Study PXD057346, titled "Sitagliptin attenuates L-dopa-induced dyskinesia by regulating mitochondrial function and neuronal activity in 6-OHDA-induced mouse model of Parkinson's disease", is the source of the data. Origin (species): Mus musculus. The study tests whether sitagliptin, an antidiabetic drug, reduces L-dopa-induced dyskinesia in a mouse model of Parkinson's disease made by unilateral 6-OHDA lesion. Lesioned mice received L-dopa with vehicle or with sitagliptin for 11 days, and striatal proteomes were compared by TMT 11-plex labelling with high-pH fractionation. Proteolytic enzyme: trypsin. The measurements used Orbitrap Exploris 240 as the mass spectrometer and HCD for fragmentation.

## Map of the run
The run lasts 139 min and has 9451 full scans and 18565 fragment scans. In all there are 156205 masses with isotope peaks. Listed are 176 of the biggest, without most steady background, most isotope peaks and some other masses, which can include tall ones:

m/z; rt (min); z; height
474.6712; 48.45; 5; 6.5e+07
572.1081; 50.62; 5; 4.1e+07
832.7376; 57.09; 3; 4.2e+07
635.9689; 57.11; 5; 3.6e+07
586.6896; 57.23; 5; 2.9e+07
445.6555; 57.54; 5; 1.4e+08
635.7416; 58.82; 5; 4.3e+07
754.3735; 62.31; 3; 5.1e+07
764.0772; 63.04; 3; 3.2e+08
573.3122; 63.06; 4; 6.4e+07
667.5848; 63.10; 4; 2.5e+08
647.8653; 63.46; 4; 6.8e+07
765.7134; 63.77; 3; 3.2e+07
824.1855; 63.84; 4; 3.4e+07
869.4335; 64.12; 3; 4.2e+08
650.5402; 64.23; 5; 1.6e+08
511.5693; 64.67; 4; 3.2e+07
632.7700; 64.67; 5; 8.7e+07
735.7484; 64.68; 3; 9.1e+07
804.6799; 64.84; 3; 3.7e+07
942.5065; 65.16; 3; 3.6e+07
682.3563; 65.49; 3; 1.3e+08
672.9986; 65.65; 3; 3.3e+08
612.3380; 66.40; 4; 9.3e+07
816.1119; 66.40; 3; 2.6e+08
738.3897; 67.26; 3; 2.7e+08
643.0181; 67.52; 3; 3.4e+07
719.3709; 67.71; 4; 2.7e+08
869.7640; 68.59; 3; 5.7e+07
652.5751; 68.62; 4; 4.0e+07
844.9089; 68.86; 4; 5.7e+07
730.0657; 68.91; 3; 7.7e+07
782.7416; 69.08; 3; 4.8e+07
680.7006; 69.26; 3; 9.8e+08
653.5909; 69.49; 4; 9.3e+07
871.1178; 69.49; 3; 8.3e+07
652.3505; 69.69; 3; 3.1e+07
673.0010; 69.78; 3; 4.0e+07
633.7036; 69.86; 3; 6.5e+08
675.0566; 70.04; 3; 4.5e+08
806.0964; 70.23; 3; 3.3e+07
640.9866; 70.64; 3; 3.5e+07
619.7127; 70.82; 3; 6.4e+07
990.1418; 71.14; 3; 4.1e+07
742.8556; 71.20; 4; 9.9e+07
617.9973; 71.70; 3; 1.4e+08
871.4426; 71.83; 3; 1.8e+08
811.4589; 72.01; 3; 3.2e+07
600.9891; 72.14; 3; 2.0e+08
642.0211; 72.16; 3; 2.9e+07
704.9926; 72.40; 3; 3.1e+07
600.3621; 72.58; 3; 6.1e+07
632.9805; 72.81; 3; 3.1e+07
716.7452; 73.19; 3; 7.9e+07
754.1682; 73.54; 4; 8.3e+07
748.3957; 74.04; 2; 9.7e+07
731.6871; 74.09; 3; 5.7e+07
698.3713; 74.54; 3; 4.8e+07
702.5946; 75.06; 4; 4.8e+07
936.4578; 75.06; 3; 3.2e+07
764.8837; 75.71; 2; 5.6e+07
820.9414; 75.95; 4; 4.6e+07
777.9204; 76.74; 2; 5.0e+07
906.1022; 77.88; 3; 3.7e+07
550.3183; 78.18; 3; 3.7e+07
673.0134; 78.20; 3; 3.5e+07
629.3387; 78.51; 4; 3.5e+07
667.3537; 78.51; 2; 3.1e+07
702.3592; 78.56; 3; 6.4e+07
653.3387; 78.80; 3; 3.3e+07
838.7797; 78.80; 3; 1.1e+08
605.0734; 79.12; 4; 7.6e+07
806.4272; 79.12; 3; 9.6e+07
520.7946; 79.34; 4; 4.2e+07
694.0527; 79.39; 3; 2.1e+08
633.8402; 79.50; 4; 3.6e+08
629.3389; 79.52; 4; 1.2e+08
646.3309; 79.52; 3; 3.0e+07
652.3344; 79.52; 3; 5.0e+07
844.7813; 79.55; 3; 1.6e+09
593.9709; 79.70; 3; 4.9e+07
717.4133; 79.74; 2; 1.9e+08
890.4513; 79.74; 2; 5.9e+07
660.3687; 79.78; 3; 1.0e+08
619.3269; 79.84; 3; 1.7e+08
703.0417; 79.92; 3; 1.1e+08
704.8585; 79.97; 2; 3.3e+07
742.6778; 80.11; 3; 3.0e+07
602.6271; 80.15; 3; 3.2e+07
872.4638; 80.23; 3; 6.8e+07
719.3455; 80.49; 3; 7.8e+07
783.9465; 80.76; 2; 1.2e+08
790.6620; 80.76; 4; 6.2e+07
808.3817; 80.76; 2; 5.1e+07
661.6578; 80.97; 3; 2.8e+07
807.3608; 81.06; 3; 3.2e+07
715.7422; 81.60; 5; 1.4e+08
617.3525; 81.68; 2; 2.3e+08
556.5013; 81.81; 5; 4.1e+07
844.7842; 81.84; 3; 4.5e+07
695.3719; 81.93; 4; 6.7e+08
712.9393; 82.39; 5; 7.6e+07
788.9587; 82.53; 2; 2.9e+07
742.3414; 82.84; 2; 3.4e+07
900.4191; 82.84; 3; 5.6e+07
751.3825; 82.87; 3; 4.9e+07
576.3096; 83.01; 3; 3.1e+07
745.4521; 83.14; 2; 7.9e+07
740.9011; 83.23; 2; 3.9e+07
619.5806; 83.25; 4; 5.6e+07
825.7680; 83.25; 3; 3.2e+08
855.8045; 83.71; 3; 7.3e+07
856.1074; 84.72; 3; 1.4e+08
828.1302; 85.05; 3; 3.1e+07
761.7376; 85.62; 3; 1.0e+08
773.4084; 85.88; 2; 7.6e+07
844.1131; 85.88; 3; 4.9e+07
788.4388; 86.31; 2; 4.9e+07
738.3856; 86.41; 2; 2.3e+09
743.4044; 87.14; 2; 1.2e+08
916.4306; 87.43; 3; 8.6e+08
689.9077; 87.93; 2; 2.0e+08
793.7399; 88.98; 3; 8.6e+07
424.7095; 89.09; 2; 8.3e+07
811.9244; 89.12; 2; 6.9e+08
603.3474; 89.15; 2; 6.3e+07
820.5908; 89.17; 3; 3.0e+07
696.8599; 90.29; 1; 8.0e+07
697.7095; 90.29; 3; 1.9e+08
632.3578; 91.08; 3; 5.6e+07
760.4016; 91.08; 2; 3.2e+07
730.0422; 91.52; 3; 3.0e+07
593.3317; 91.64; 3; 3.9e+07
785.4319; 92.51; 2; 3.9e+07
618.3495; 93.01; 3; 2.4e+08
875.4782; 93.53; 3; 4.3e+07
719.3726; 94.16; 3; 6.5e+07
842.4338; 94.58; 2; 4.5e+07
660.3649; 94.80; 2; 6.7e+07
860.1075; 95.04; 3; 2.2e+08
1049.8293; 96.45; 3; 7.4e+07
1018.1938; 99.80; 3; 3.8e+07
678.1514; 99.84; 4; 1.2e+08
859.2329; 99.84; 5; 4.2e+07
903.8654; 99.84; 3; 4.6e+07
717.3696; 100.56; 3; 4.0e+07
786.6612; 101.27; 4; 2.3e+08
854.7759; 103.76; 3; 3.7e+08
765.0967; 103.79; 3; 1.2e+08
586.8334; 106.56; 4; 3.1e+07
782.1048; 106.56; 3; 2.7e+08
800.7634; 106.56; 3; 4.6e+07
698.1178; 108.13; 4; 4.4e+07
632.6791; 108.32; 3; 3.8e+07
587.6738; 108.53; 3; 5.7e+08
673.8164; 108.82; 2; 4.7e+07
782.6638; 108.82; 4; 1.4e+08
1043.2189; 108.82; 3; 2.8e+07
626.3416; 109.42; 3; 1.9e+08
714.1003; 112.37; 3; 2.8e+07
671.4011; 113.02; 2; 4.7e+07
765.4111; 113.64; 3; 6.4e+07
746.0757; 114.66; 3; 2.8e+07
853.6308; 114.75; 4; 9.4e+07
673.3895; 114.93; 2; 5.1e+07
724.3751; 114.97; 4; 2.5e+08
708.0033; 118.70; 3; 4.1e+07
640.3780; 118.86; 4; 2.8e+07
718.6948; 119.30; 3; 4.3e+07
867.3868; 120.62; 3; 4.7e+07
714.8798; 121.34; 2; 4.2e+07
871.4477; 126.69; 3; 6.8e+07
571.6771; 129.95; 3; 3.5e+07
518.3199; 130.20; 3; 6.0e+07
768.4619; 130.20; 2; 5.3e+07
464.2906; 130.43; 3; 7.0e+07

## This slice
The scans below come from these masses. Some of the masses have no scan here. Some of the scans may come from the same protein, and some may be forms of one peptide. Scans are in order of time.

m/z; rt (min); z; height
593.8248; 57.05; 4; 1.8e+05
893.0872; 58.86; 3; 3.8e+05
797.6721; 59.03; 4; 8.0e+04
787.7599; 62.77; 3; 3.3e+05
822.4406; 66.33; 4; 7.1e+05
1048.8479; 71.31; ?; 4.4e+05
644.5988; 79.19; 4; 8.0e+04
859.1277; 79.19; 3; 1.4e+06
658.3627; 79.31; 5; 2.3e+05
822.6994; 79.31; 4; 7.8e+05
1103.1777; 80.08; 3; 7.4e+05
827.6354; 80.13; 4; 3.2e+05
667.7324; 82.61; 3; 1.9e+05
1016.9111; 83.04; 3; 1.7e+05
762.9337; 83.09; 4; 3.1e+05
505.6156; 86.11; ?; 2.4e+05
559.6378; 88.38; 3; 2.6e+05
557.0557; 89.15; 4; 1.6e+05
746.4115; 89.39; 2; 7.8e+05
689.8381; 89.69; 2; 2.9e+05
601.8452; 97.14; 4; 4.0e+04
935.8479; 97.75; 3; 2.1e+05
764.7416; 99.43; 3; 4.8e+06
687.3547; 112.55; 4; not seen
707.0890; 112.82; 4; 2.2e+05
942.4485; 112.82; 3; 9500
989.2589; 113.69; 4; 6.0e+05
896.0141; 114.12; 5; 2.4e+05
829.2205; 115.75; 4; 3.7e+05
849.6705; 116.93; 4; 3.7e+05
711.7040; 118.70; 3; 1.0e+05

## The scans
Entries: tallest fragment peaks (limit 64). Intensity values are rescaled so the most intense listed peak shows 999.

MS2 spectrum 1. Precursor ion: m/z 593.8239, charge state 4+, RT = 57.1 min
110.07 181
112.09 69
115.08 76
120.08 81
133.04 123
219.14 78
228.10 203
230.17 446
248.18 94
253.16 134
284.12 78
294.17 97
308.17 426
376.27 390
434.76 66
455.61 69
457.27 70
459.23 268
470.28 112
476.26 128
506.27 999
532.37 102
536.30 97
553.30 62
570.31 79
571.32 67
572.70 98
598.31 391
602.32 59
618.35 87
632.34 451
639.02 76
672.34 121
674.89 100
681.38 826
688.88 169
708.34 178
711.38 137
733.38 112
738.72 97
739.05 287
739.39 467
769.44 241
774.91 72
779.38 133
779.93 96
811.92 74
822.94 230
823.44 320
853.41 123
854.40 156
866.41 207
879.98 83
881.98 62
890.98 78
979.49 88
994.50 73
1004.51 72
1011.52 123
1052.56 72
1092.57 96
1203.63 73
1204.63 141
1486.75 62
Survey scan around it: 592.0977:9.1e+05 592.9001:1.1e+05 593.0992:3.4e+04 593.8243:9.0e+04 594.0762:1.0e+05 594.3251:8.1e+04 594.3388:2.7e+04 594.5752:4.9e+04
Best candidate: [TMT6plex]-GGDRIPADLRIISAN[Deamidated]GC[Carbamidomethyl]K[TMT6plex]
Probability: 95%
Competing matches: nothing close
From: Sodium/potassium-transporting ATPase subunit alpha-1 (Atp1a1, Q8VDN2)
Annotated peaks:
376.27	y1
536.30	y2
708.34	y4
779.38	y5
866.41	y6
979.49	y7
1092.57	y8
681.38	y10(2+)
822.94	y13(2+)
459.23	b3
308.17	b4(2+)
1011.52	b8
506.27	b8(2+)
598.31	b4-NH3
711.38	b5-NH3
994.50	b8-NH3
632.34	b10-NH3(2+)
688.88	b11-NH3(2+)
881.98	b15-NH3(2+)
284.12	PAD internal
553.30	PADLR internal
112.09	imm. R-NH3
133.04	imm. C(cam)
230.17	cleaved tag
823.44	y13(2+)+i

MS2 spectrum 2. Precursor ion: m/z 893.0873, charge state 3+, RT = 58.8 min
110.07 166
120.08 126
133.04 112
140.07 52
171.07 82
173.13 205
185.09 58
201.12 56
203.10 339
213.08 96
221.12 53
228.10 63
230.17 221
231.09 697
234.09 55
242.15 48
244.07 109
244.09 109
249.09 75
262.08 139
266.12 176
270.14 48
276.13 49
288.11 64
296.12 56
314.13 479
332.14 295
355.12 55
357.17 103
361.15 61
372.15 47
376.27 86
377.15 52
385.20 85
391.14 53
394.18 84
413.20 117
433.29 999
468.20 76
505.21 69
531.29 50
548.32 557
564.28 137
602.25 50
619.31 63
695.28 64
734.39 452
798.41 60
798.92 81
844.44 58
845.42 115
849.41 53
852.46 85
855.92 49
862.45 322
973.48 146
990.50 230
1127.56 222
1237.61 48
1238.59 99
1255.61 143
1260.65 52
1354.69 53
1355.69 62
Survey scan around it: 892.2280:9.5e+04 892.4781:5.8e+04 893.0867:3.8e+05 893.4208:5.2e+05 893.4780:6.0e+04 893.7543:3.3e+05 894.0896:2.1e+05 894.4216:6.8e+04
Best candidate: TETVC[Carbamidomethyl]TFQDGALVQHQQWDGK[TMT6plex]
Probability: 99%
Competing matches: nothing close
From: Fatty acid-binding protein 5 (Fabp5, Q05816)
Annotated peaks:
376.27	y1
433.29	y2
548.32	y3
862.45	y5
990.50	y6
1127.56	y7
564.28	y7(2+)
1255.61	y8
1354.69	y9
734.39	y10(2+)
798.41	y12(2+)
855.92	y13(2+)
231.09	b2
332.14	b3
531.29	y3-NH3
844.44	y5-H2O
845.42	y5-NH3
973.48	y6-NH3
1237.61	y8-H2O
1238.59	y8-NH3
619.31	y8-H2O(2+)
213.08	b2-H2O
314.13	b3-H2O
413.20	b4-H2O
203.10	a2
173.13	TV-CO internal
201.12	TV internal
234.09	C[Carbamidomethyl]T-CO internal
242.15	GAL internal
244.07	C[Carbamidomethyl]T-H2O internal
244.09	QD internal
262.08	C[Carbamidomethyl]T internal
266.12	QH internal
276.13	FQ internal
357.17	DGAL internal
361.15	TVC[Carbamidomethyl] internal
372.15	QDGA internal
394.18	QHQ internal
110.07	imm. H
120.08	imm. F
133.04	imm. C(cam)
230.17	cleaved tag
798.92	y12(2+)+i
1355.69	y9+i

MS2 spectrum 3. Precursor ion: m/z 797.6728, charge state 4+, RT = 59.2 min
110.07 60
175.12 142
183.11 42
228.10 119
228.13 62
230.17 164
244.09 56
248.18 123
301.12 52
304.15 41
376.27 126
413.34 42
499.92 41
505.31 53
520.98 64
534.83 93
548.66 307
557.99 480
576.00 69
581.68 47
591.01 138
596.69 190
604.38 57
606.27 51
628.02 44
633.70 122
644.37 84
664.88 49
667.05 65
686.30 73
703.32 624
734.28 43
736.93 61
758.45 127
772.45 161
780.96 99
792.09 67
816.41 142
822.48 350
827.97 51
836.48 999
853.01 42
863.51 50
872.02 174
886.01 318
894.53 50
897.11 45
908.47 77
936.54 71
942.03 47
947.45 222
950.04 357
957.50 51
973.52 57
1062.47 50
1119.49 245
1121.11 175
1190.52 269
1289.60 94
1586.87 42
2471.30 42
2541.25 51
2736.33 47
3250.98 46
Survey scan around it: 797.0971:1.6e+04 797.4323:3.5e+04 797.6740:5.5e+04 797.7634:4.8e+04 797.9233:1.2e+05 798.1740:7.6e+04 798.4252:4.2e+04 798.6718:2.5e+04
Best candidate: [TMT6plex]-IK[TMT6plex]EIRESTGAQVQVAGDMLPNSTER
Probability: 99%
Competing matches: nothing close
From: Poly(rC)-binding protein 2 (Pcbp2, Q61990) (or a close relative)
Annotated peaks:
175.12	y1
304.15	y2
606.27	y5
703.32	y6
816.41	y7
947.45	y8
1062.47	y9
1119.49	y10
1190.52	y11
1289.60	y12
736.93	b9(2+)
772.45	b10(2+)
836.48	b11(2+)
557.99	b11(3+)
886.01	b12(2+)
591.01	b12(3+)
950.04	b13(2+)
633.70	b13(3+)
1121.11	b17(2+)
686.30	y6-NH3
827.97	b11-NH3(2+)
228.13	QV internal
244.09	AGD internal
230.17	cleaved tag

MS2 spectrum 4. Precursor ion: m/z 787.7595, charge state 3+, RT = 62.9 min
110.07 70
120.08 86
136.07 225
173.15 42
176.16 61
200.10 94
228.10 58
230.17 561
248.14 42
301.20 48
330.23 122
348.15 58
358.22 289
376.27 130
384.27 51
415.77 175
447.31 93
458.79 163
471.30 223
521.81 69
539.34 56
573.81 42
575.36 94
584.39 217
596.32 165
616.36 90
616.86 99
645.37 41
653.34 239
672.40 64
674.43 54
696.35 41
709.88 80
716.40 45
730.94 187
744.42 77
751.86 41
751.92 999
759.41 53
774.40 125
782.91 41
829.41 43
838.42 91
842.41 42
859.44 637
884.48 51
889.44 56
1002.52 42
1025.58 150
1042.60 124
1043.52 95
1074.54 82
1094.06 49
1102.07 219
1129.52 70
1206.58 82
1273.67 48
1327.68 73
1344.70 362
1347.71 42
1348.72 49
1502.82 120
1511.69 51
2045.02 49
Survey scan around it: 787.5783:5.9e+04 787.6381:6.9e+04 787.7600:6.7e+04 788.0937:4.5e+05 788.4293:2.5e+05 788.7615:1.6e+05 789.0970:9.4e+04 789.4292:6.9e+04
Best candidate: unassigned

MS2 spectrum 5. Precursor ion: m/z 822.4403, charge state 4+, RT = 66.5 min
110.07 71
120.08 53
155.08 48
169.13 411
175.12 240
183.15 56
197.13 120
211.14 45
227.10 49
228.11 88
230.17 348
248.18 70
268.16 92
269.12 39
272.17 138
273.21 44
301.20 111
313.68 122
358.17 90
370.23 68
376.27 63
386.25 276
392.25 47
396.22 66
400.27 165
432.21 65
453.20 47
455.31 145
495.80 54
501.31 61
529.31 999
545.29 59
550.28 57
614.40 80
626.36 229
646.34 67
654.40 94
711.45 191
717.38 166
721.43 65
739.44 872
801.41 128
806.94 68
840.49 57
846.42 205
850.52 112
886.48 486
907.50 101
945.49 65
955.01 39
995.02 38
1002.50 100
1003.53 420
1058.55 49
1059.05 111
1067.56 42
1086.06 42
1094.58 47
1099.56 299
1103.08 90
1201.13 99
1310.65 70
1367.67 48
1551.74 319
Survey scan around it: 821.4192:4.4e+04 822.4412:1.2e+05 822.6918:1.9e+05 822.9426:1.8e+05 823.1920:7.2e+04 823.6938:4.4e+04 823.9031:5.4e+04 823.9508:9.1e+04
Best candidate: [TMT6plex]-AVEPLM[Oxidation]PVAQPK[TMT6plex]PSGPNPGVEATLQER
Probability: 99%
Competing matches: nothing close
From: Coiled-coil and C2 domain-containing protein 1A (Cc2d1a, Q8K1A6)
Annotated peaks:
175.12	y1
432.21	y3
545.29	y4
646.34	y5
717.38	y6
846.42	y7
945.49	y8
1002.50	y9
1099.56	y10
550.28	y10(2+)
1310.65	y12
1367.67	y13
1551.74	y15
955.01	y16(2+)
1003.53	y17(2+)
1067.56	y18(2+)
1103.08	y19(2+)
1201.13	y21(2+)
301.20	b1
400.27	b2
529.31	b3
626.36	b4
739.44	b5
886.48	b6
995.02	y17-NH3(2+)
1058.55	y18-H2O(2+)
1059.05	y18-NH3(2+)
721.43	b5-H2O
273.21	a1
501.31	a3
711.45	a5
155.08	GP internal
169.13	PV-CO internal
183.15	PL-CO internal
197.13	PV internal
211.14	PL internal
227.10	EP internal
268.16	PVA internal
269.12	GPN internal
358.17	PLM[Oxidation] internal
396.22	PVAQ internal
453.20	PSGPN internal
455.31	PK[TMT6plex] internal
654.40	AQPK[TMT6plex] internal
850.52	PVAQPK[TMT6plex] internal
230.17	cleaved tag

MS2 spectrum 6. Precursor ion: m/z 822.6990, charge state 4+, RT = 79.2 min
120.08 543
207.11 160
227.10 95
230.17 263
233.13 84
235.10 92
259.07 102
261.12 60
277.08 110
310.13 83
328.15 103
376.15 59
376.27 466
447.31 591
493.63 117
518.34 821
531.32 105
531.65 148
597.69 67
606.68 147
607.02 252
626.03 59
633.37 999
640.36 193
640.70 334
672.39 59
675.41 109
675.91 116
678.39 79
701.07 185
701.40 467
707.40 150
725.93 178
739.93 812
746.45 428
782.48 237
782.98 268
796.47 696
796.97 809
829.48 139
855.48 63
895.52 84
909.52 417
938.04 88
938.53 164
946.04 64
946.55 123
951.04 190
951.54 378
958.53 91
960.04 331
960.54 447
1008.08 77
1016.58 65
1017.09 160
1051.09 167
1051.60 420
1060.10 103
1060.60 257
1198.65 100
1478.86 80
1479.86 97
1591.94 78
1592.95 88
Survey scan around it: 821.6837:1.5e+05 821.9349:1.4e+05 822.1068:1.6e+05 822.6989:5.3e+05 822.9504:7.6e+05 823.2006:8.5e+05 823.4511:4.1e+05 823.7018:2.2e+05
Best candidate: [TMT6plex]-FK[TMT6plex]K[TMT6plex]EEEIPETISFEM[Oxidation]LDAAK[TMT6plex]
Probability: 99%
Competing matches: nothing close
From: Protein FAM162A (Fam162a, Q9D6U8)
Annotated peaks:
376.27	y1
447.31	y2
518.34	y3
633.37	y4
746.45	y5
675.41	b5(2+)
1478.86	b6
739.93	b6(2+)
493.63	b6(3+)
1591.94	b7
796.47	b7(2+)
531.32	b7(3+)
909.52	b9(2+)
606.68	b9(3+)
960.04	b10(2+)
640.36	b10(3+)
1016.58	b11(2+)
1060.10	b12(2+)
829.48	y6-CH4SO
958.53	y7-CH4SO
951.04	b10-H2O(2+)
951.54	b10-NH3(2+)
1008.08	b11-NH3(2+)
1051.09	b12-H2O(2+)
1051.60	b12-NH3(2+)
207.11	SF-CO internal
227.10	PE internal
233.13	M[Oxidation]L-CO internal
235.10	SF internal
259.07	EM[Oxidation]-H2O internal
261.12	M[Oxidation]L internal
277.08	EM[Oxidation] internal
310.13	PET-H2O internal
328.15	PET internal
376.15	M[Oxidation]LD internal
120.08	imm. F
230.17	cleaved tag
531.65	b7(3+)+i
607.02	b9(3+)+i
640.70	b10(3+)+i
675.91	b5(2+)+i
796.97	b7(2+)+i
960.54	b10(2+)+i
1060.60	b12(2+)+i
1479.86	b6+i
1592.95	b7+i

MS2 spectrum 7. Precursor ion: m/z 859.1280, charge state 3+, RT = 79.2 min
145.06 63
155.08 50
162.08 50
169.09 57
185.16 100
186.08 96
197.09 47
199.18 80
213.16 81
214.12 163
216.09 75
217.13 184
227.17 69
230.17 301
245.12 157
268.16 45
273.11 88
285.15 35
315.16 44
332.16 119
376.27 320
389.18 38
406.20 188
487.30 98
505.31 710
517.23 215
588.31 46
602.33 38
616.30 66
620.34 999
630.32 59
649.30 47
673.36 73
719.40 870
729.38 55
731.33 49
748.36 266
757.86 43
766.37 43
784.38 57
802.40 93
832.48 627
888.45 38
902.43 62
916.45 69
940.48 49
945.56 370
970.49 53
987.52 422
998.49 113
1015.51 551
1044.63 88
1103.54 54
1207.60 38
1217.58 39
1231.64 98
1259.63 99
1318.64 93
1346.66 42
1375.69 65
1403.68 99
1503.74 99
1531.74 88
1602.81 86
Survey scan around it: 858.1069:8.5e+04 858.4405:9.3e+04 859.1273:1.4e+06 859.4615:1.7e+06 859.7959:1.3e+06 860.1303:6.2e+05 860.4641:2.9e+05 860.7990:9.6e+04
Best candidate: VNTNYRPGLPFSGQVLLVDEK[TMT6plex]
Probability: 99%
Competing matches: nothing close
From: Pregnancy zone protein (Pzp, Q61838)
Annotated peaks:
376.27	y1
505.31	y2
620.34	y3
719.40	y4
832.48	y5
945.56	y6
1044.63	y7
214.12	b2
315.16	b3
748.36	b6
902.43	b8
1015.51	b9
1259.63	b11
630.32	b11(2+)
1346.66	b12
1403.68	b13
1531.74	b14
766.37	b14(2+)
487.30	y2-H2O
602.33	y3-H2O
197.09	b2-NH3
731.33	b6-NH3
998.49	b9-NH3
757.86	b14-NH3(2+)
987.52	a9
1231.64	a11
1375.69	a13
1503.74	a14
145.06	SG internal
155.08	PG internal
185.16	VL-CO internal
186.08	GQ internal
199.18	LL-CO internal
213.16	VL internal
216.09	NT internal
217.13	PF-CO internal
227.17	LL internal
245.12	PF internal
268.16	PGL internal
273.11	SGQ internal
285.15	GQV internal
332.16	PFS internal
389.18	PFSG internal
517.23	PFSGQ internal
616.30	PFSGQV internal
230.17	cleaved tag

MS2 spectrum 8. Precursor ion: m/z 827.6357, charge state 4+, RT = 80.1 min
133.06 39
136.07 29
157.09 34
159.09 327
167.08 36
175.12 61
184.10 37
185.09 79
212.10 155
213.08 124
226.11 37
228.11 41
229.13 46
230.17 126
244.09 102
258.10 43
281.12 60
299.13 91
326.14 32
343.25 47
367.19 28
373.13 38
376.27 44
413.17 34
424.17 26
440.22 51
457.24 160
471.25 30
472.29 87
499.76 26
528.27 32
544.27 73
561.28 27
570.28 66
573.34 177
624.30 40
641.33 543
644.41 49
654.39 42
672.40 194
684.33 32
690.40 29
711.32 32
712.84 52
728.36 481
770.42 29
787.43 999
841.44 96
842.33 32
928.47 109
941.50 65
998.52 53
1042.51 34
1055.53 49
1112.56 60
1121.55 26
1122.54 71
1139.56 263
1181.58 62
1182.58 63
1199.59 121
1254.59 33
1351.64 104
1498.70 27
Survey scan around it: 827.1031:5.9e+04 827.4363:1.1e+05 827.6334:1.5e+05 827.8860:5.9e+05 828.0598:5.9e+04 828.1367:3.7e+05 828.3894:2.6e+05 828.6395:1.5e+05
Best candidate: [TMT6plex]-LETVDPGGGGSWGADQEAPDPNSLSPSPQGR
Probability: 99%
Competing matches: nothing close
From: Phosphatidylinositol 4,5-bisphosphate 5-phosphatase A (Inpp5j, P59644)
Annotated peaks:
175.12	y1
457.24	y4
229.13	y4(2+)
544.27	y5
641.33	y6
728.36	y7
841.44	y8
928.47	y9
1042.51	y10
1139.56	y11
570.28	y11(2+)
1254.59	y12
1351.64	y13
343.25	b1
472.29	b2
573.34	b3
672.40	b4
787.43	b5
941.50	b7
998.52	b8
1055.53	b9
1112.56	b10
1199.59	b11
440.22	y4-NH3
624.30	y6-NH3
711.32	y7-NH3
1121.55	y11-H2O
1122.54	y11-NH3
561.28	y11-H2O(2+)
654.39	b4-H2O
1181.58	b11-H2O
644.41	a4
157.09	SP-CO internal
167.08	SP-H2O internal
184.10	PN-CO internal
185.09	SP internal
212.10	PN internal
213.08	DP internal
226.11	PQ internal
244.09	DQ internal
258.10	QE internal
281.12	PNS-H2O internal
299.13	PNS internal
326.14	PGGGG internal
373.13	DQE internal
413.17	PGGGGS internal
424.17	PDPN internal
159.09	imm. W
230.17	cleaved tag
1182.58	b11-H2O+i

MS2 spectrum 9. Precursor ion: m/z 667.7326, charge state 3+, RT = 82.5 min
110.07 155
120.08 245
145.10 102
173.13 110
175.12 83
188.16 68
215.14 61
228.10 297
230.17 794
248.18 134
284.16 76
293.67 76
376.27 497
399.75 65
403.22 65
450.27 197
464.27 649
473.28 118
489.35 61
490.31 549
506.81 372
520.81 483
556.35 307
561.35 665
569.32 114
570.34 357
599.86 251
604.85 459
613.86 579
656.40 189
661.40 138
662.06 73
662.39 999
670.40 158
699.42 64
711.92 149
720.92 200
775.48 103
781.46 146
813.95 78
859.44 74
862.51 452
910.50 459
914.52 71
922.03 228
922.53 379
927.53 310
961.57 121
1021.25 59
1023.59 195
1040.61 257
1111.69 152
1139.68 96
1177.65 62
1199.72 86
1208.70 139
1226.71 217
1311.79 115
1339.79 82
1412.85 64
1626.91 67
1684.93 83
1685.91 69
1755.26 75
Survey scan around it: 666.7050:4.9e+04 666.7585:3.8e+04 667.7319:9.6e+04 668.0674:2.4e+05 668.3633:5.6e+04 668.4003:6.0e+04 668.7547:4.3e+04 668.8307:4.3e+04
Best candidate: [TMT6plex]-AERVLELVSITANK[TMT6plex]
Probability: 99%
Competing matches: nothing close
From: Serine hydroxymethyltransferase, mitochondrial (Shmt2, Q9CZN7)
Annotated peaks:
376.27	y1
490.31	y2
561.35	y3
662.39	y4
775.48	y5
862.51	y6
961.57	y7
293.67	b3(2+)
399.75	b5(2+)
927.53	b6
464.27	b6(2+)
1040.61	b7
520.81	b7(2+)
1139.68	b8
570.34	b8(2+)
1226.71	b9
613.86	b9(2+)
1339.79	b10
670.40	b10(2+)
720.92	b11(2+)
473.28	y2-NH3
699.42	y11-H2O(2+)
569.32	b3-NH3
781.46	b5-NH3
910.50	b6-NH3
1023.59	b7-NH3
1208.70	b9-H2O
604.85	b9-H2O(2+)
661.40	b10-H2O(2+)
711.92	b11-H2O(2+)
1111.69	a8
1311.79	a10
662.06	precursor-NH3(3+)
215.14	IT internal
230.17	cleaved tag

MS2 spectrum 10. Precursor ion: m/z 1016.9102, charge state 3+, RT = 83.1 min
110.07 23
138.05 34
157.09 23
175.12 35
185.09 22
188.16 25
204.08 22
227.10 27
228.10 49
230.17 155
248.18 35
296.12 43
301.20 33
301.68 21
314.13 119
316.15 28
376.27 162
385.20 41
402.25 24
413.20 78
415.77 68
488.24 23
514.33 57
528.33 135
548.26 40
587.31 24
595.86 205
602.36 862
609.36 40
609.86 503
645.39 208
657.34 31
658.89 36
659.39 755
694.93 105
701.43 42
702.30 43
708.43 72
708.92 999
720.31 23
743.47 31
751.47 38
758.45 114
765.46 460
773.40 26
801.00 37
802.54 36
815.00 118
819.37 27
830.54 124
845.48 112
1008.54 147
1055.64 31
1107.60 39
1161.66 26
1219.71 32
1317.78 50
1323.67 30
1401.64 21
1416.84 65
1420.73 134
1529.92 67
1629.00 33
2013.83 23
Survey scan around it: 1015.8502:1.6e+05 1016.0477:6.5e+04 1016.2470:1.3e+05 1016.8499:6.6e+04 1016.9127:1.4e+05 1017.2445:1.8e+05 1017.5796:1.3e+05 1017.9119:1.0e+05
Best candidate: [TMT6plex]-ATAK[TMT6plex]PQYVVLVPSEVYSGVPEK[TMT6plex]
Probability: 99%
Competing matches: nothing close
From: Pregnancy zone protein (Pzp, Q61838)
Annotated peaks:
376.27	y1
602.36	y3
301.68	y3(2+)
701.43	y4
758.45	y5
845.48	y6
1008.54	y7
1107.60	y8
1323.67	y10
1420.73	y11
301.20	b1
402.25	b2
830.54	b4
415.77	b4(2+)
1055.64	b6
528.33	b6(2+)
609.86	b7(2+)
1317.78	b8
659.39	b8(2+)
1416.84	b9
708.92	b9(2+)
1529.92	b10
765.46	b10(2+)
1629.00	b11
815.00	b11(2+)
802.54	a4
157.09	GV internal
185.09	PS internal
227.10	PE internal
296.12	PSE-H2O internal
314.13	PSE internal
316.15	SEV internal
413.20	VPSE internal
488.24	PQYV internal
587.31	PQYVV internal
230.17	cleaved tag

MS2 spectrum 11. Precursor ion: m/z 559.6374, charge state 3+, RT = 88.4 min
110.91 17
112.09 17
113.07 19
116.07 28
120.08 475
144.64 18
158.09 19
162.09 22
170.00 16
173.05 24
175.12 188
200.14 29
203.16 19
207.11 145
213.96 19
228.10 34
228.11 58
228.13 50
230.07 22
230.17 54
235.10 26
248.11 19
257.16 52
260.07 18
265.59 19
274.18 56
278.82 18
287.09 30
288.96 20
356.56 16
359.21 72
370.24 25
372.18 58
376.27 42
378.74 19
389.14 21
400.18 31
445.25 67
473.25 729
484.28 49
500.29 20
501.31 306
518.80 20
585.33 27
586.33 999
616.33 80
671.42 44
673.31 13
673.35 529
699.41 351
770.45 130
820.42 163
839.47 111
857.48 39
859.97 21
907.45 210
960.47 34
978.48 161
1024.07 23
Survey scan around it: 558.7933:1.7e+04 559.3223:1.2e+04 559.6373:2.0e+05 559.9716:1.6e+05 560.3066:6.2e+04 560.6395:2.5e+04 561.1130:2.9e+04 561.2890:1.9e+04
Best candidate: [TMT6plex]-ENLLASFGDNIVR
Probability: 99%
Competing matches: nothing close
From: JmjC domain-containing protein 8 (Jmjd8, Q3TA59)
Annotated peaks:
175.12	y1
274.18	y2
501.31	y4
616.33	y5
673.35	y6
820.42	y7
907.45	y8
978.48	y9
359.21	b1
473.25	b2
586.33	b3
699.41	b4
770.45	b5
857.48	b6
158.09	y1-NH3
257.16	y2-NH3
370.24	y3-NH3
484.28	y4-NH3
960.47	y9-H2O
839.47	b6-H2O
445.25	a2
671.42	a4
173.05	GD internal
200.14	NL-CO internal
207.11	SF-CO internal
228.13	NL internal
230.07	DN internal
235.10	SF internal
287.09	GDN internal
400.18	GDNI internal
112.09	imm. R-NH3
120.08	imm. F
230.17	cleaved tag

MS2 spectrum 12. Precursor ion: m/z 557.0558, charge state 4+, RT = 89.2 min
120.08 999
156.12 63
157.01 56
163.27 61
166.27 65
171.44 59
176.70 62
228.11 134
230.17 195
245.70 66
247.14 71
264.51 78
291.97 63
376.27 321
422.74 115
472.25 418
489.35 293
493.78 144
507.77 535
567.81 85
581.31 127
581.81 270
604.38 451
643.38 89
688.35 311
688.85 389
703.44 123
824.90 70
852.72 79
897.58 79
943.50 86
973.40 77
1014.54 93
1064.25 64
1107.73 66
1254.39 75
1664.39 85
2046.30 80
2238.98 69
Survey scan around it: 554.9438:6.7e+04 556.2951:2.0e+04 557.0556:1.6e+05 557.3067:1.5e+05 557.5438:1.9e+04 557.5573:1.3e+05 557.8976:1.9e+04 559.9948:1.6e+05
Best candidate: [TMT6plex]-RGSEGGVAAFVDFVDIK[TMT6plex]
Probability: 99%
Competing matches: nothing close
From: Msx2-interacting protein (Spen, Q62504)
Annotated peaks:
376.27	y1
489.35	y2
604.38	y3
703.44	y4
943.50	b8
472.25	b8(2+)
1014.54	b9
507.77	b9(2+)
581.31	b10(2+)
688.35	b12(2+)
247.14	FV internal
120.08	imm. F
230.17	cleaved tag
688.85	b12(2+)+i

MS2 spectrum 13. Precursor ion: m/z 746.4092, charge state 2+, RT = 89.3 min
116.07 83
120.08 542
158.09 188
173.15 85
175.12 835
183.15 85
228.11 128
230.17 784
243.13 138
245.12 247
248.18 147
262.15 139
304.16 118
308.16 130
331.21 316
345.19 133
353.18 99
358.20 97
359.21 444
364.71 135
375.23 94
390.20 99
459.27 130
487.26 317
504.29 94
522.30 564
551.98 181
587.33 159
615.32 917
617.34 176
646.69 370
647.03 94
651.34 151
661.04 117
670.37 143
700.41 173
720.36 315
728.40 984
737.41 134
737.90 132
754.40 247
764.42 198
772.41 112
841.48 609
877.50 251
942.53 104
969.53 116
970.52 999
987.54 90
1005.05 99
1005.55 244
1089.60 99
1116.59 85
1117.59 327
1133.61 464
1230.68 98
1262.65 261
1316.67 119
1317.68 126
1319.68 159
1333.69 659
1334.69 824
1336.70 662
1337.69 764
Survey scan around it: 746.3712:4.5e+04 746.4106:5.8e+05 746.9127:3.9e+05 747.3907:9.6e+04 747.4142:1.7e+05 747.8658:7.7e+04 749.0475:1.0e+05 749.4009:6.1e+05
Best candidate: [TMT6plex]-EQQLLEFLSR
Probability: 99%
Competing matches: nothing close
From: Tetratricopeptide repeat protein 5 (Ttc5, Q99LG4)
Annotated peaks:
175.12	y1
262.15	y2
375.23	y3
522.30	y4
651.34	y5
764.42	y6
877.50	y7
1005.55	y8
1133.61	y9
359.21	b1
487.26	b2
615.32	b3
728.40	b4
841.48	b5
970.52	b6
1117.59	b7
1230.68	b8
158.09	y1-NH3
245.12	y2-NH3
358.20	y3-NH3
987.54	y8-H2O
1116.59	y9-NH3
331.21	a1
459.27	a2
587.33	a3
700.41	a4
942.53	a6
1089.60	a7
737.41	precursor-H2O(2+)
737.90	precursor-NH3(2+)
243.13	LE internal
390.20	LEF internal
120.08	imm. F
230.17	cleaved tag

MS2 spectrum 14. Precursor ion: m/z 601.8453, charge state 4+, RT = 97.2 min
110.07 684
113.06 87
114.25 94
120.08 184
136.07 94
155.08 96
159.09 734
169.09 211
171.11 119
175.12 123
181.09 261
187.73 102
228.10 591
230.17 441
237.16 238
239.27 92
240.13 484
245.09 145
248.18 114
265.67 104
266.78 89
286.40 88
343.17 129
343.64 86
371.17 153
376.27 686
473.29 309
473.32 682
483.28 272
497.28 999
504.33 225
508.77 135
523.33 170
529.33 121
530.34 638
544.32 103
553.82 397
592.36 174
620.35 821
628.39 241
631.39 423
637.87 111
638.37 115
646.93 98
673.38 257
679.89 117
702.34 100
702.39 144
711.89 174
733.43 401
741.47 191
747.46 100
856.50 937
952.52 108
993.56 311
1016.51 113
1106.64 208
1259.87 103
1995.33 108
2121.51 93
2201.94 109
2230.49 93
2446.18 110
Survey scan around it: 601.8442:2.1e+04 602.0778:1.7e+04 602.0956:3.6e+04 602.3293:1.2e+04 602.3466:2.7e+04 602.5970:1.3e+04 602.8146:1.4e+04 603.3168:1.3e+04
Best candidate: [TMT6plex]-WLVIDHIPAAMPTVTGPK[TMT6plex]
Probability: 99%
Competing matches: nothing close
From: Coiled-coil and C2 domain-containing protein 1A (Cc2d1a, Q8K1A6)
Annotated peaks:
376.27	y1
473.32	y2
237.16	y2(2+)
530.34	y3
265.67	y3(2+)
631.39	y4
529.33	b2
628.39	b3
741.47	b4
856.50	b5
993.56	b6
497.28	b6(2+)
1106.64	b7
553.82	b7(2+)
637.87	b9(2+)
673.38	b10(2+)
155.08	GP internal
169.09	PA internal
240.13	PAA internal
371.17	PAAM internal
110.07	imm. H
159.09	imm. W
230.17	cleaved tag
638.37	b9(2+)+i

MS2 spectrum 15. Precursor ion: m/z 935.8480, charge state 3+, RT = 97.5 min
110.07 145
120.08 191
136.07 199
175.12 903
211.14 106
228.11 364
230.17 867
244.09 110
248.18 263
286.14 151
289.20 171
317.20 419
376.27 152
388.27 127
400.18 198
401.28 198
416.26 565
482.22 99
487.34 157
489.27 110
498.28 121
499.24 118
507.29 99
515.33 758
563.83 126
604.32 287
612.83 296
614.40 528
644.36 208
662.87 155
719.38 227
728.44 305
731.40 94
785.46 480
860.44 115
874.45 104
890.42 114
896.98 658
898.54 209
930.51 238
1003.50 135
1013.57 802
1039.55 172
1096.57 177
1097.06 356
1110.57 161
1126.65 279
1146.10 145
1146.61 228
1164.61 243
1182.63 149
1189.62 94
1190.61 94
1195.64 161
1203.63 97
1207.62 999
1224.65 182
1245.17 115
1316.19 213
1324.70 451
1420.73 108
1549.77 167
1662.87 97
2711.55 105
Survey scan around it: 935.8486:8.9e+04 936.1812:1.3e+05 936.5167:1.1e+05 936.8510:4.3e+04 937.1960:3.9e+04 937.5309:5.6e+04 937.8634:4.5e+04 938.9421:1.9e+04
Best candidate: [TMT6plex]-SVVVNGIDLLENVPPRTENELLR
Probability: 99%
Competing matches: nothing close
From: Coronin-2B (Coro2b, Q8BH44)
Annotated peaks:
175.12	y1
401.28	y3
644.36	y5
874.45	y7
1224.65	y10
612.83	y10(2+)
719.38	y12(2+)
896.98	y15(2+)
1039.55	y18(2+)
1096.57	y19(2+)
1146.10	y20(2+)
1195.64	y21(2+)
1245.17	y22(2+)
317.20	b1
416.26	b2
515.33	b3
614.40	b4
728.44	b5
785.46	b6
898.54	b7
1013.57	b8
1126.65	b9
1110.57	y9-NH3
1207.62	y10-NH3
604.32	y10-NH3(2+)
1420.73	y12-NH3
1549.77	y13-NH3
1662.87	y14-NH3
289.20	a1
388.27	a2
487.34	a3
244.09	EN internal
286.14	GID internal
400.18	NGID internal
230.17	cleaved tag
1097.06	y19(2+)+i
1146.61	y20(2+)+i

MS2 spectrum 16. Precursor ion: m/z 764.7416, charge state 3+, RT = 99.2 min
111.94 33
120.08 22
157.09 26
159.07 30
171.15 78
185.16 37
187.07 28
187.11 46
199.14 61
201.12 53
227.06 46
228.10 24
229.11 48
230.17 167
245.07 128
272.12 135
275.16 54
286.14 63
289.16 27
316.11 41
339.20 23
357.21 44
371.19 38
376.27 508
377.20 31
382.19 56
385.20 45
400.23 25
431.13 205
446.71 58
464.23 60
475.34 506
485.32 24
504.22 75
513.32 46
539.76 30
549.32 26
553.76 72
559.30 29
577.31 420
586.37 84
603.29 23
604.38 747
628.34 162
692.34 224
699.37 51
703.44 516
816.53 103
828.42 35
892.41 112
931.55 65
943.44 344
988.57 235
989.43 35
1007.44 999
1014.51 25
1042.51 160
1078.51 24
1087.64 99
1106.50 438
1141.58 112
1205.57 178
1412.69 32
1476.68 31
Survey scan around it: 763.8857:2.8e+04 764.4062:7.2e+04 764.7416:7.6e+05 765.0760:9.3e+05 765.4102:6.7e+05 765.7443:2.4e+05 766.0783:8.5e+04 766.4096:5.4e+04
Best candidate: [TMT6plex]-M[Oxidation]SIN[Deamidated]AEDVVVGDLVEVK[TMT6plex]
Probability: 99%
Competing matches: nothing close
From: Sodium/potassium-transporting ATPase subunit alpha-1 (Atp1a1, Q8VDN2)
Annotated peaks:
376.27	y1
475.34	y2
604.38	y3
703.44	y4
816.53	y5
931.55	y6
988.57	y7
1087.64	y8
377.20	b1
464.23	b2
577.31	b3
692.34	b4
892.41	b6
1007.44	b7
1106.50	b8
1205.57	b9
1476.68	b12
586.37	y3-H2O
400.23	b2-CH4SO
513.32	b3-CH4SO
559.30	b3-H2O
628.34	b4-CH4SO
699.37	b5-CH4SO
828.42	b6-CH4SO
943.44	b7-CH4SO
989.43	b7-H2O
1042.51	b8-CH4SO
1141.58	b9-CH4SO
1412.69	b12-CH4SO
549.32	a3
1078.51	a8
157.09	VG internal
159.07	N[Deamidated]A-CO internal
171.15	VV-CO internal
187.07	N[Deamidated]A internal
199.14	VV internal
201.12	SI internal
227.06	ED-H2O internal
229.11	IN[Deamidated] internal
245.07	ED internal
272.12	VGD internal
286.14	GDL internal
316.11	N[Deamidated]AE internal
371.19	VVGD internal
385.20	VGDL internal
431.13	N[Deamidated]AED internal
230.17	cleaved tag

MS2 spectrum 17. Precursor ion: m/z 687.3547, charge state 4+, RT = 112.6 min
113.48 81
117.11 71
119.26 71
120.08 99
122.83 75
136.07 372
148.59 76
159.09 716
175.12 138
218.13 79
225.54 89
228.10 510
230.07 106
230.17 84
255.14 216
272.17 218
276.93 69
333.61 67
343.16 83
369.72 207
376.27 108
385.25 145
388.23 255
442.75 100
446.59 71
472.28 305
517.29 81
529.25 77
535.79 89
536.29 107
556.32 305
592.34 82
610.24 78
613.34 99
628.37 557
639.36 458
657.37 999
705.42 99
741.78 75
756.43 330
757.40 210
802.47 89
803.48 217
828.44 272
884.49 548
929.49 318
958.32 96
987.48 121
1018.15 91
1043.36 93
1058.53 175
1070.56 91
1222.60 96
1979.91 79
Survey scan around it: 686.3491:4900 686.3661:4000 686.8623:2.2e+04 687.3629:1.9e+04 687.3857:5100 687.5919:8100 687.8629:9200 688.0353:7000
Best candidate: [TMT6plex]-ASPATVQWLLDNYETAEGVSLPR
Probability: 99%
Competing matches: nothing close
From: MHC class II regulatory factor RFX1 (Rfx1, P48377)
Annotated peaks:
175.12	y1
272.17	y2
385.25	y3
472.28	y4
628.37	y6
757.40	y7
828.44	y8
929.49	y9
1058.53	y10
388.23	b2
556.32	b4
657.37	b5
756.43	b6
884.49	b7
1070.56	b8
255.14	y2-NH3
987.48	y17-NH3(2+)
639.36	b5-H2O
230.07	DN internal
343.16	LDN internal
136.07	imm. Y
159.09	imm. W
230.17	cleaved tag

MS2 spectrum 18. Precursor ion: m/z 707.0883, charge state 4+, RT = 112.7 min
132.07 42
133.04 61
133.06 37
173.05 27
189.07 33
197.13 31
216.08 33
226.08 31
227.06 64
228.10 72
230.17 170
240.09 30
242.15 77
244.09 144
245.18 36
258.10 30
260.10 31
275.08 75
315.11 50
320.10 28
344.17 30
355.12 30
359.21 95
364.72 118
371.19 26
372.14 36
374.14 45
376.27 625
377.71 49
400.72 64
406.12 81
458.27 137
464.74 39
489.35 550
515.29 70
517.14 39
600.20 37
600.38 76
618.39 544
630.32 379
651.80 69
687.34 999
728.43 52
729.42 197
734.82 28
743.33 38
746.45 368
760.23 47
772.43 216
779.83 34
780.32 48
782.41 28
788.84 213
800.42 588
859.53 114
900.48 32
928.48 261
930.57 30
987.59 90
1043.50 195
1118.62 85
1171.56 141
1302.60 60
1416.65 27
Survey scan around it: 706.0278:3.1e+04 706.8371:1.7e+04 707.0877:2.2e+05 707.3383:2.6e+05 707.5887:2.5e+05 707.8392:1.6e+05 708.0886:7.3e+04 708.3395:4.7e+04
Best candidate: [TMT6plex]-EVGDGLQDQMNC[Carbamidomethyl]MMGALQELK[TMT6plex]
Probability: 99%
Competing matches: nothing close
From: PAK4-inhibitor INKA2 (Inka2, Q80VY2)
Annotated peaks:
376.27	y1
489.35	y2
245.18	y2(2+)
618.39	y3
746.45	y4
859.53	y5
930.57	y6
987.59	y7
1118.62	y8
359.21	b1
458.27	b2
515.29	b3
630.32	b4
687.34	b5
800.42	b6
928.48	b7
1043.50	b8
1171.56	b9
1302.60	b10
1416.65	b11
600.38	y3-H2O
728.43	y4-H2O
729.42	y4-NH3
364.72	y4-H2O(2+)
782.41	b6-H2O
772.43	a6
900.48	a7
173.05	GD internal
189.07	MG internal
240.09	QE-H2O internal
242.15	LQ internal
244.09	QD internal
258.10	QE internal
260.10	QM internal
275.08	NC[Carbamidomethyl] internal
320.10	MMG internal
371.19	LQE internal
372.14	QDQ internal
374.14	QMN internal
406.12	MNC[Carbamidomethyl] internal
133.04	imm. C(cam)
230.17	cleaved tag

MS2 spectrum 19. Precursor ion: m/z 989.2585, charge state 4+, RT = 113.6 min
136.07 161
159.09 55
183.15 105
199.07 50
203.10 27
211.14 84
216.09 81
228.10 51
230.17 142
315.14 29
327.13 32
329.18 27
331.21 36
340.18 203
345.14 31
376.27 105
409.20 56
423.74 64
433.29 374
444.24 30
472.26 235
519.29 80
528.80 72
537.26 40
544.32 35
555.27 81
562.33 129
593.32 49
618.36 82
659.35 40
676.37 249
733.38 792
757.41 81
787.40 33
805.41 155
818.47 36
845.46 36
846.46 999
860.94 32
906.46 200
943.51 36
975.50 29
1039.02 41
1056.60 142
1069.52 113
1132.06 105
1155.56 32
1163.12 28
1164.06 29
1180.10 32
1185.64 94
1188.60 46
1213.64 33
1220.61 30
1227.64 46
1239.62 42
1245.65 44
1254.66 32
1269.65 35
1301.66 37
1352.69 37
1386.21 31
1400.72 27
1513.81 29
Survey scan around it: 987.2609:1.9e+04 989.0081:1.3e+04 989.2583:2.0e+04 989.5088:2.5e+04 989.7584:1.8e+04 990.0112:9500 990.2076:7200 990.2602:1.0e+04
Best candidate: [TMT6plex]-TSTVDLPIESQLLWQLDREM[Oxidation]LGLYTENEGK[TMT6plex] via the M+1 peak
Probability: 98%
Competing matches: nothing close
From: Heat shock 70 kDa protein 4 (Hspa4, Q571M2)
Annotated peaks:
376.27	y1
433.29	y2
562.33	y3
676.37	y4
805.41	y5
906.46	y6
1069.52	y7
1239.62	y9
1164.06	y17(2+)
1220.61	y18(2+)
331.21	b1
519.29	b3
618.36	b4
733.38	b5
846.46	b6
943.51	b7
1056.60	b8
1185.64	b9
1400.72	b11
1513.81	b12
1163.12	b18(2+)
1227.64	b19(2+)
1386.21	b22(2+)
544.32	y3-H2O
659.35	y4-NH3
787.40	y5-H2O
1132.06	y17-CH4SO(2+)
1155.56	y17-NH3(2+)
1188.60	y18-CH4SO(2+)
1254.66	b10-H2O
818.47	a6
183.15	LP-CO internal
211.14	LP internal
216.09	SQ internal
315.14	WQ internal
327.13	ESQ-H2O internal
329.18	SQL internal
340.18	PIE internal
345.14	ESQ internal
555.27	PIESQ internal
136.07	imm. Y
159.09	imm. W
230.17	cleaved tag

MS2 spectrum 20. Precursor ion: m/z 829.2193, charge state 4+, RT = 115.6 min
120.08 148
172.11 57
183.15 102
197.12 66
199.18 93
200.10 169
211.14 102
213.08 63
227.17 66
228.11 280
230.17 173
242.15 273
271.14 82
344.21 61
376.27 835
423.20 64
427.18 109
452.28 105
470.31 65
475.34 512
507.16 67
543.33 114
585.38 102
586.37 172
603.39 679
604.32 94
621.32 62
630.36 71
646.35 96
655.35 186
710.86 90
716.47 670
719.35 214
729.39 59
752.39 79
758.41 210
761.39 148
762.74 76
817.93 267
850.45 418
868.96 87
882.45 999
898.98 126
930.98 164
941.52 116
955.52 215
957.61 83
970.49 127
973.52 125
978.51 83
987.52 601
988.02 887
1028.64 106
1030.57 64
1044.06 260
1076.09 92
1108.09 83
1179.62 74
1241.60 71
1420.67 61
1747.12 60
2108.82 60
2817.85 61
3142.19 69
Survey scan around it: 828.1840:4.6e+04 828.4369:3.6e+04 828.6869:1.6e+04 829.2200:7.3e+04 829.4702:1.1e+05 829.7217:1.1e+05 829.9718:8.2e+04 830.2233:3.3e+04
Best candidate: not identified

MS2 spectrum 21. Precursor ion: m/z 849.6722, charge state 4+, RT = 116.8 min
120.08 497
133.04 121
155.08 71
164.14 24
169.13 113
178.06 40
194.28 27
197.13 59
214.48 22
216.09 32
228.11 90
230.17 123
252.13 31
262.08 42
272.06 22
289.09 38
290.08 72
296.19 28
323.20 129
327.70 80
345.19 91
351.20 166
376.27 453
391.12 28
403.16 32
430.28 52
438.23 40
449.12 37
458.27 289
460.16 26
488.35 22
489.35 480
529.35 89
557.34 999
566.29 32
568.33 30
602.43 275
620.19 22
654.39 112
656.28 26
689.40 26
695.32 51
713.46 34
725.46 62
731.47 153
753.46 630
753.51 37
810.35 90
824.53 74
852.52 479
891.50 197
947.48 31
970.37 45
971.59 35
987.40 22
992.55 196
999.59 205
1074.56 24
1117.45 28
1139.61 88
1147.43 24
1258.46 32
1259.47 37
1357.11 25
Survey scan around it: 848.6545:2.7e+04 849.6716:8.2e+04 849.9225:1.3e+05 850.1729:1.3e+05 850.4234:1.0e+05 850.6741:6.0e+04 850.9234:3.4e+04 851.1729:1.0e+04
Best candidate: [TMT6plex]-DLVPVVFPGPVSQEDC[Carbamidomethyl]C[Carbamidomethyl]QFTC[Carbamidomethyl]ELLK[TMT6plex]
Probability: 99%
Competing matches: nothing close
From: MAD2L1-binding protein (Mad2l1bp, Q9DCX1)
Annotated peaks:
376.27	y1
489.35	y2
602.43	y3
731.47	y4
891.50	y5
992.55	y6
1139.61	y7
345.19	b1
458.27	b2
557.34	b3
654.39	b4
753.46	b5
852.52	b6
999.59	b7
713.46	y4-H2O
430.28	a2
529.35	a3
725.46	a5
824.53	a6
971.59	a7
155.08	PG internal
169.13	VP-CO internal
197.13	VP internal
216.09	SQ internal
252.13	PGP internal
262.08	TC[Carbamidomethyl] internal
272.06	C[Carbamidomethyl]E-H2O internal
289.09	C[Carbamidomethyl]Q internal
290.08	C[Carbamidomethyl]E internal
296.19	VPV internal
351.20	PGPV internal
391.12	TC[Carbamidomethyl]E internal
403.16	C[Carbamidomethyl]EL internal
438.23	PGPVS internal
449.12	C[Carbamidomethyl]C[Carbamidomethyl]Q internal
460.16	SQED internal
566.29	PGPVSQ internal
656.28	PVSQED internal
120.08	imm. F
133.04	imm. C(cam)
230.17	cleaved tag

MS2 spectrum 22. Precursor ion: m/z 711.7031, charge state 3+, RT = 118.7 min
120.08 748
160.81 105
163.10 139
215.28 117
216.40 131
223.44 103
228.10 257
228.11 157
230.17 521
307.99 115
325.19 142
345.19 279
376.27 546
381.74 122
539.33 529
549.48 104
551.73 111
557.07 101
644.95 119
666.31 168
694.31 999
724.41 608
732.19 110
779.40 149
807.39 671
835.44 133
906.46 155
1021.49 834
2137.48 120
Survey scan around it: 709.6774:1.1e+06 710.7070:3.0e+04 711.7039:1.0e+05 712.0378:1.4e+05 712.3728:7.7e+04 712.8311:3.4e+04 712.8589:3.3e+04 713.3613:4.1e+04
Best candidate: [TMT6plex]-N[Deamidated]DSFIVDLFQGQYK[TMT6plex]
Probability: 99%
Competing matches: nothing close
From: Ubiquitin carboxyl-terminal hydrolase 19 (Usp19, Q3UJD6)
Annotated peaks:
376.27	y1
539.33	y2
724.41	y4
345.19	b1
694.31	b4
807.39	b5
906.46	b6
1021.49	b7
835.44	y5-NH3
666.31	a4
779.40	a5
120.08	imm. F
230.17	cleaved tag

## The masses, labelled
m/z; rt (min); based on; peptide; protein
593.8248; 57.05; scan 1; [TMT6plex]-GGDRIPADLRIISAN[Deamidated]GC[Carbamidomethyl]K[TMT6plex]; Atp1a1
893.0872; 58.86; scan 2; TETVC[Carbamidomethyl]TFQDGALVQHQQWDGK[TMT6plex]; Fabp5
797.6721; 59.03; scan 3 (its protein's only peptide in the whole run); [TMT6plex]-IK[TMT6plex]EIRESTGAQVQVAGDMLPNSTER; Pcbp2 (or a close relative) (rests on one peptide)
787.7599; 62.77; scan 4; not assigned; -
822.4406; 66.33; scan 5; [TMT6plex]-AVEPLM[Oxidation]PVAQPK[TMT6plex]PSGPNPGVEATLQER; Cc2d1a
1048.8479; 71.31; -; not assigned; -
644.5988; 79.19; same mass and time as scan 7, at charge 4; VNTNYRPGLPFSGQVLLVDEK[TMT6plex]; Pzp
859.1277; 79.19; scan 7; VNTNYRPGLPFSGQVLLVDEK[TMT6plex]; Pzp
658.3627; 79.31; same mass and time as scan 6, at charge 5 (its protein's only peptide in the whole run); [TMT6plex]-FK[TMT6plex]K[TMT6plex]EEEIPETISFEM[Oxidation]LDAAK[TMT6plex]; Fam162a (rests on one peptide)
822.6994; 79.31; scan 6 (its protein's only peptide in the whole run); [TMT6plex]-FK[TMT6plex]K[TMT6plex]EEEIPETISFEM[Oxidation]LDAAK[TMT6plex]; Fam162a (rests on one peptide)
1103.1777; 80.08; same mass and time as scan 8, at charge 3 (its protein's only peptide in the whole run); [TMT6plex]-LETVDPGGGGSWGADQEAPDPNSLSPSPQGR; Inpp5j (rests on one peptide)
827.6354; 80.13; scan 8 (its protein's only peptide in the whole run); [TMT6plex]-LETVDPGGGGSWGADQEAPDPNSLSPSPQGR; Inpp5j (rests on one peptide)
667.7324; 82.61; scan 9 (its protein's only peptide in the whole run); [TMT6plex]-AERVLELVSITANK[TMT6plex]; Shmt2 (rests on one peptide)
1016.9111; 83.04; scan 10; [TMT6plex]-ATAK[TMT6plex]PQYVVLVPSEVYSGVPEK[TMT6plex]; Pzp
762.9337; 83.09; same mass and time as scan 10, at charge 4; [TMT6plex]-ATAK[TMT6plex]PQYVVLVPSEVYSGVPEK[TMT6plex]; Pzp
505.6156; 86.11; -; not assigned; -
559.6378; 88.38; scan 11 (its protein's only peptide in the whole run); [TMT6plex]-ENLLASFGDNIVR; Jmjd8 (rests on one peptide)
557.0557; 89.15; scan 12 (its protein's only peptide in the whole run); [TMT6plex]-RGSEGGVAAFVDFVDIK[TMT6plex]; Spen (rests on one peptide)
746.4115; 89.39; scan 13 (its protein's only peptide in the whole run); [TMT6plex]-EQQLLEFLSR; Ttc5 (rests on one peptide)
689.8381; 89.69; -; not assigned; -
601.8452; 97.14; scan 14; [TMT6plex]-WLVIDHIPAAMPTVTGPK[TMT6plex]; Cc2d1a
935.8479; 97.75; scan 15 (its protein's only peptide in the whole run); [TMT6plex]-SVVVNGIDLLENVPPRTENELLR; Coro2b (rests on one peptide)
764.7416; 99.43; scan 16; [TMT6plex]-M[Oxidation]SIN[Deamidated]AEDVVVGDLVEVK[TMT6plex]; Atp1a1
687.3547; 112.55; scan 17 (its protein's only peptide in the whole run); [TMT6plex]-ASPATVQWLLDNYETAEGVSLPR; Rfx1 (rests on one peptide)
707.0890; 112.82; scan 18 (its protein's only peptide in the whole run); [TMT6plex]-EVGDGLQDQMNC[Carbamidomethyl]MMGALQELK[TMT6plex]; Inka2 (rests on one peptide)
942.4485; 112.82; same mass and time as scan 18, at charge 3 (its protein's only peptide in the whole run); [TMT6plex]-EVGDGLQDQMNC[Carbamidomethyl]MMGALQELK[TMT6plex]; Inka2 (rests on one peptide)
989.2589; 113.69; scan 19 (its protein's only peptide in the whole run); [TMT6plex]-TSTVDLPIESQLLWQLDREM[Oxidation]LGLYTENEGK[TMT6plex] via the M+1 peak; Hspa4 (rests on one peptide)
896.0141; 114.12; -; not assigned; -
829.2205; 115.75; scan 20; not assigned; -
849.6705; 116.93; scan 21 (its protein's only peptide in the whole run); [TMT6plex]-DLVPVVFPGPVSQEDC[Carbamidomethyl]C[Carbamidomethyl]QFTC[Carbamidomethyl]ELLK[TMT6plex]; Mad2l1bp (rests on one peptide)
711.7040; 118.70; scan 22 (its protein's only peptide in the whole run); [TMT6plex]-N[Deamidated]DSFIVDLFQGQYK[TMT6plex]; Usp19 (rests on one peptide)

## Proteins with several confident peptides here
- Scans 1 and 16: 2 peptides of Sodium/potassium-transporting ATPase subunit alpha-1 (Atp1a1, Q8VDN2). These scans cover residues 178-212 of its 1023 residues.
- Scans 5 and 14: 2 peptides of Coiled-coil and C2 domain-containing protein 1A (Cc2d1a, Q8K1A6). These scans cover residues 116-142 and 799-816 of its 943 residues.
- Scans 7 and 10: 2 peptides of Pregnancy zone protein (Pzp, Q61838). These scans cover residues 25-46 and 354-374 of its 1495 residues.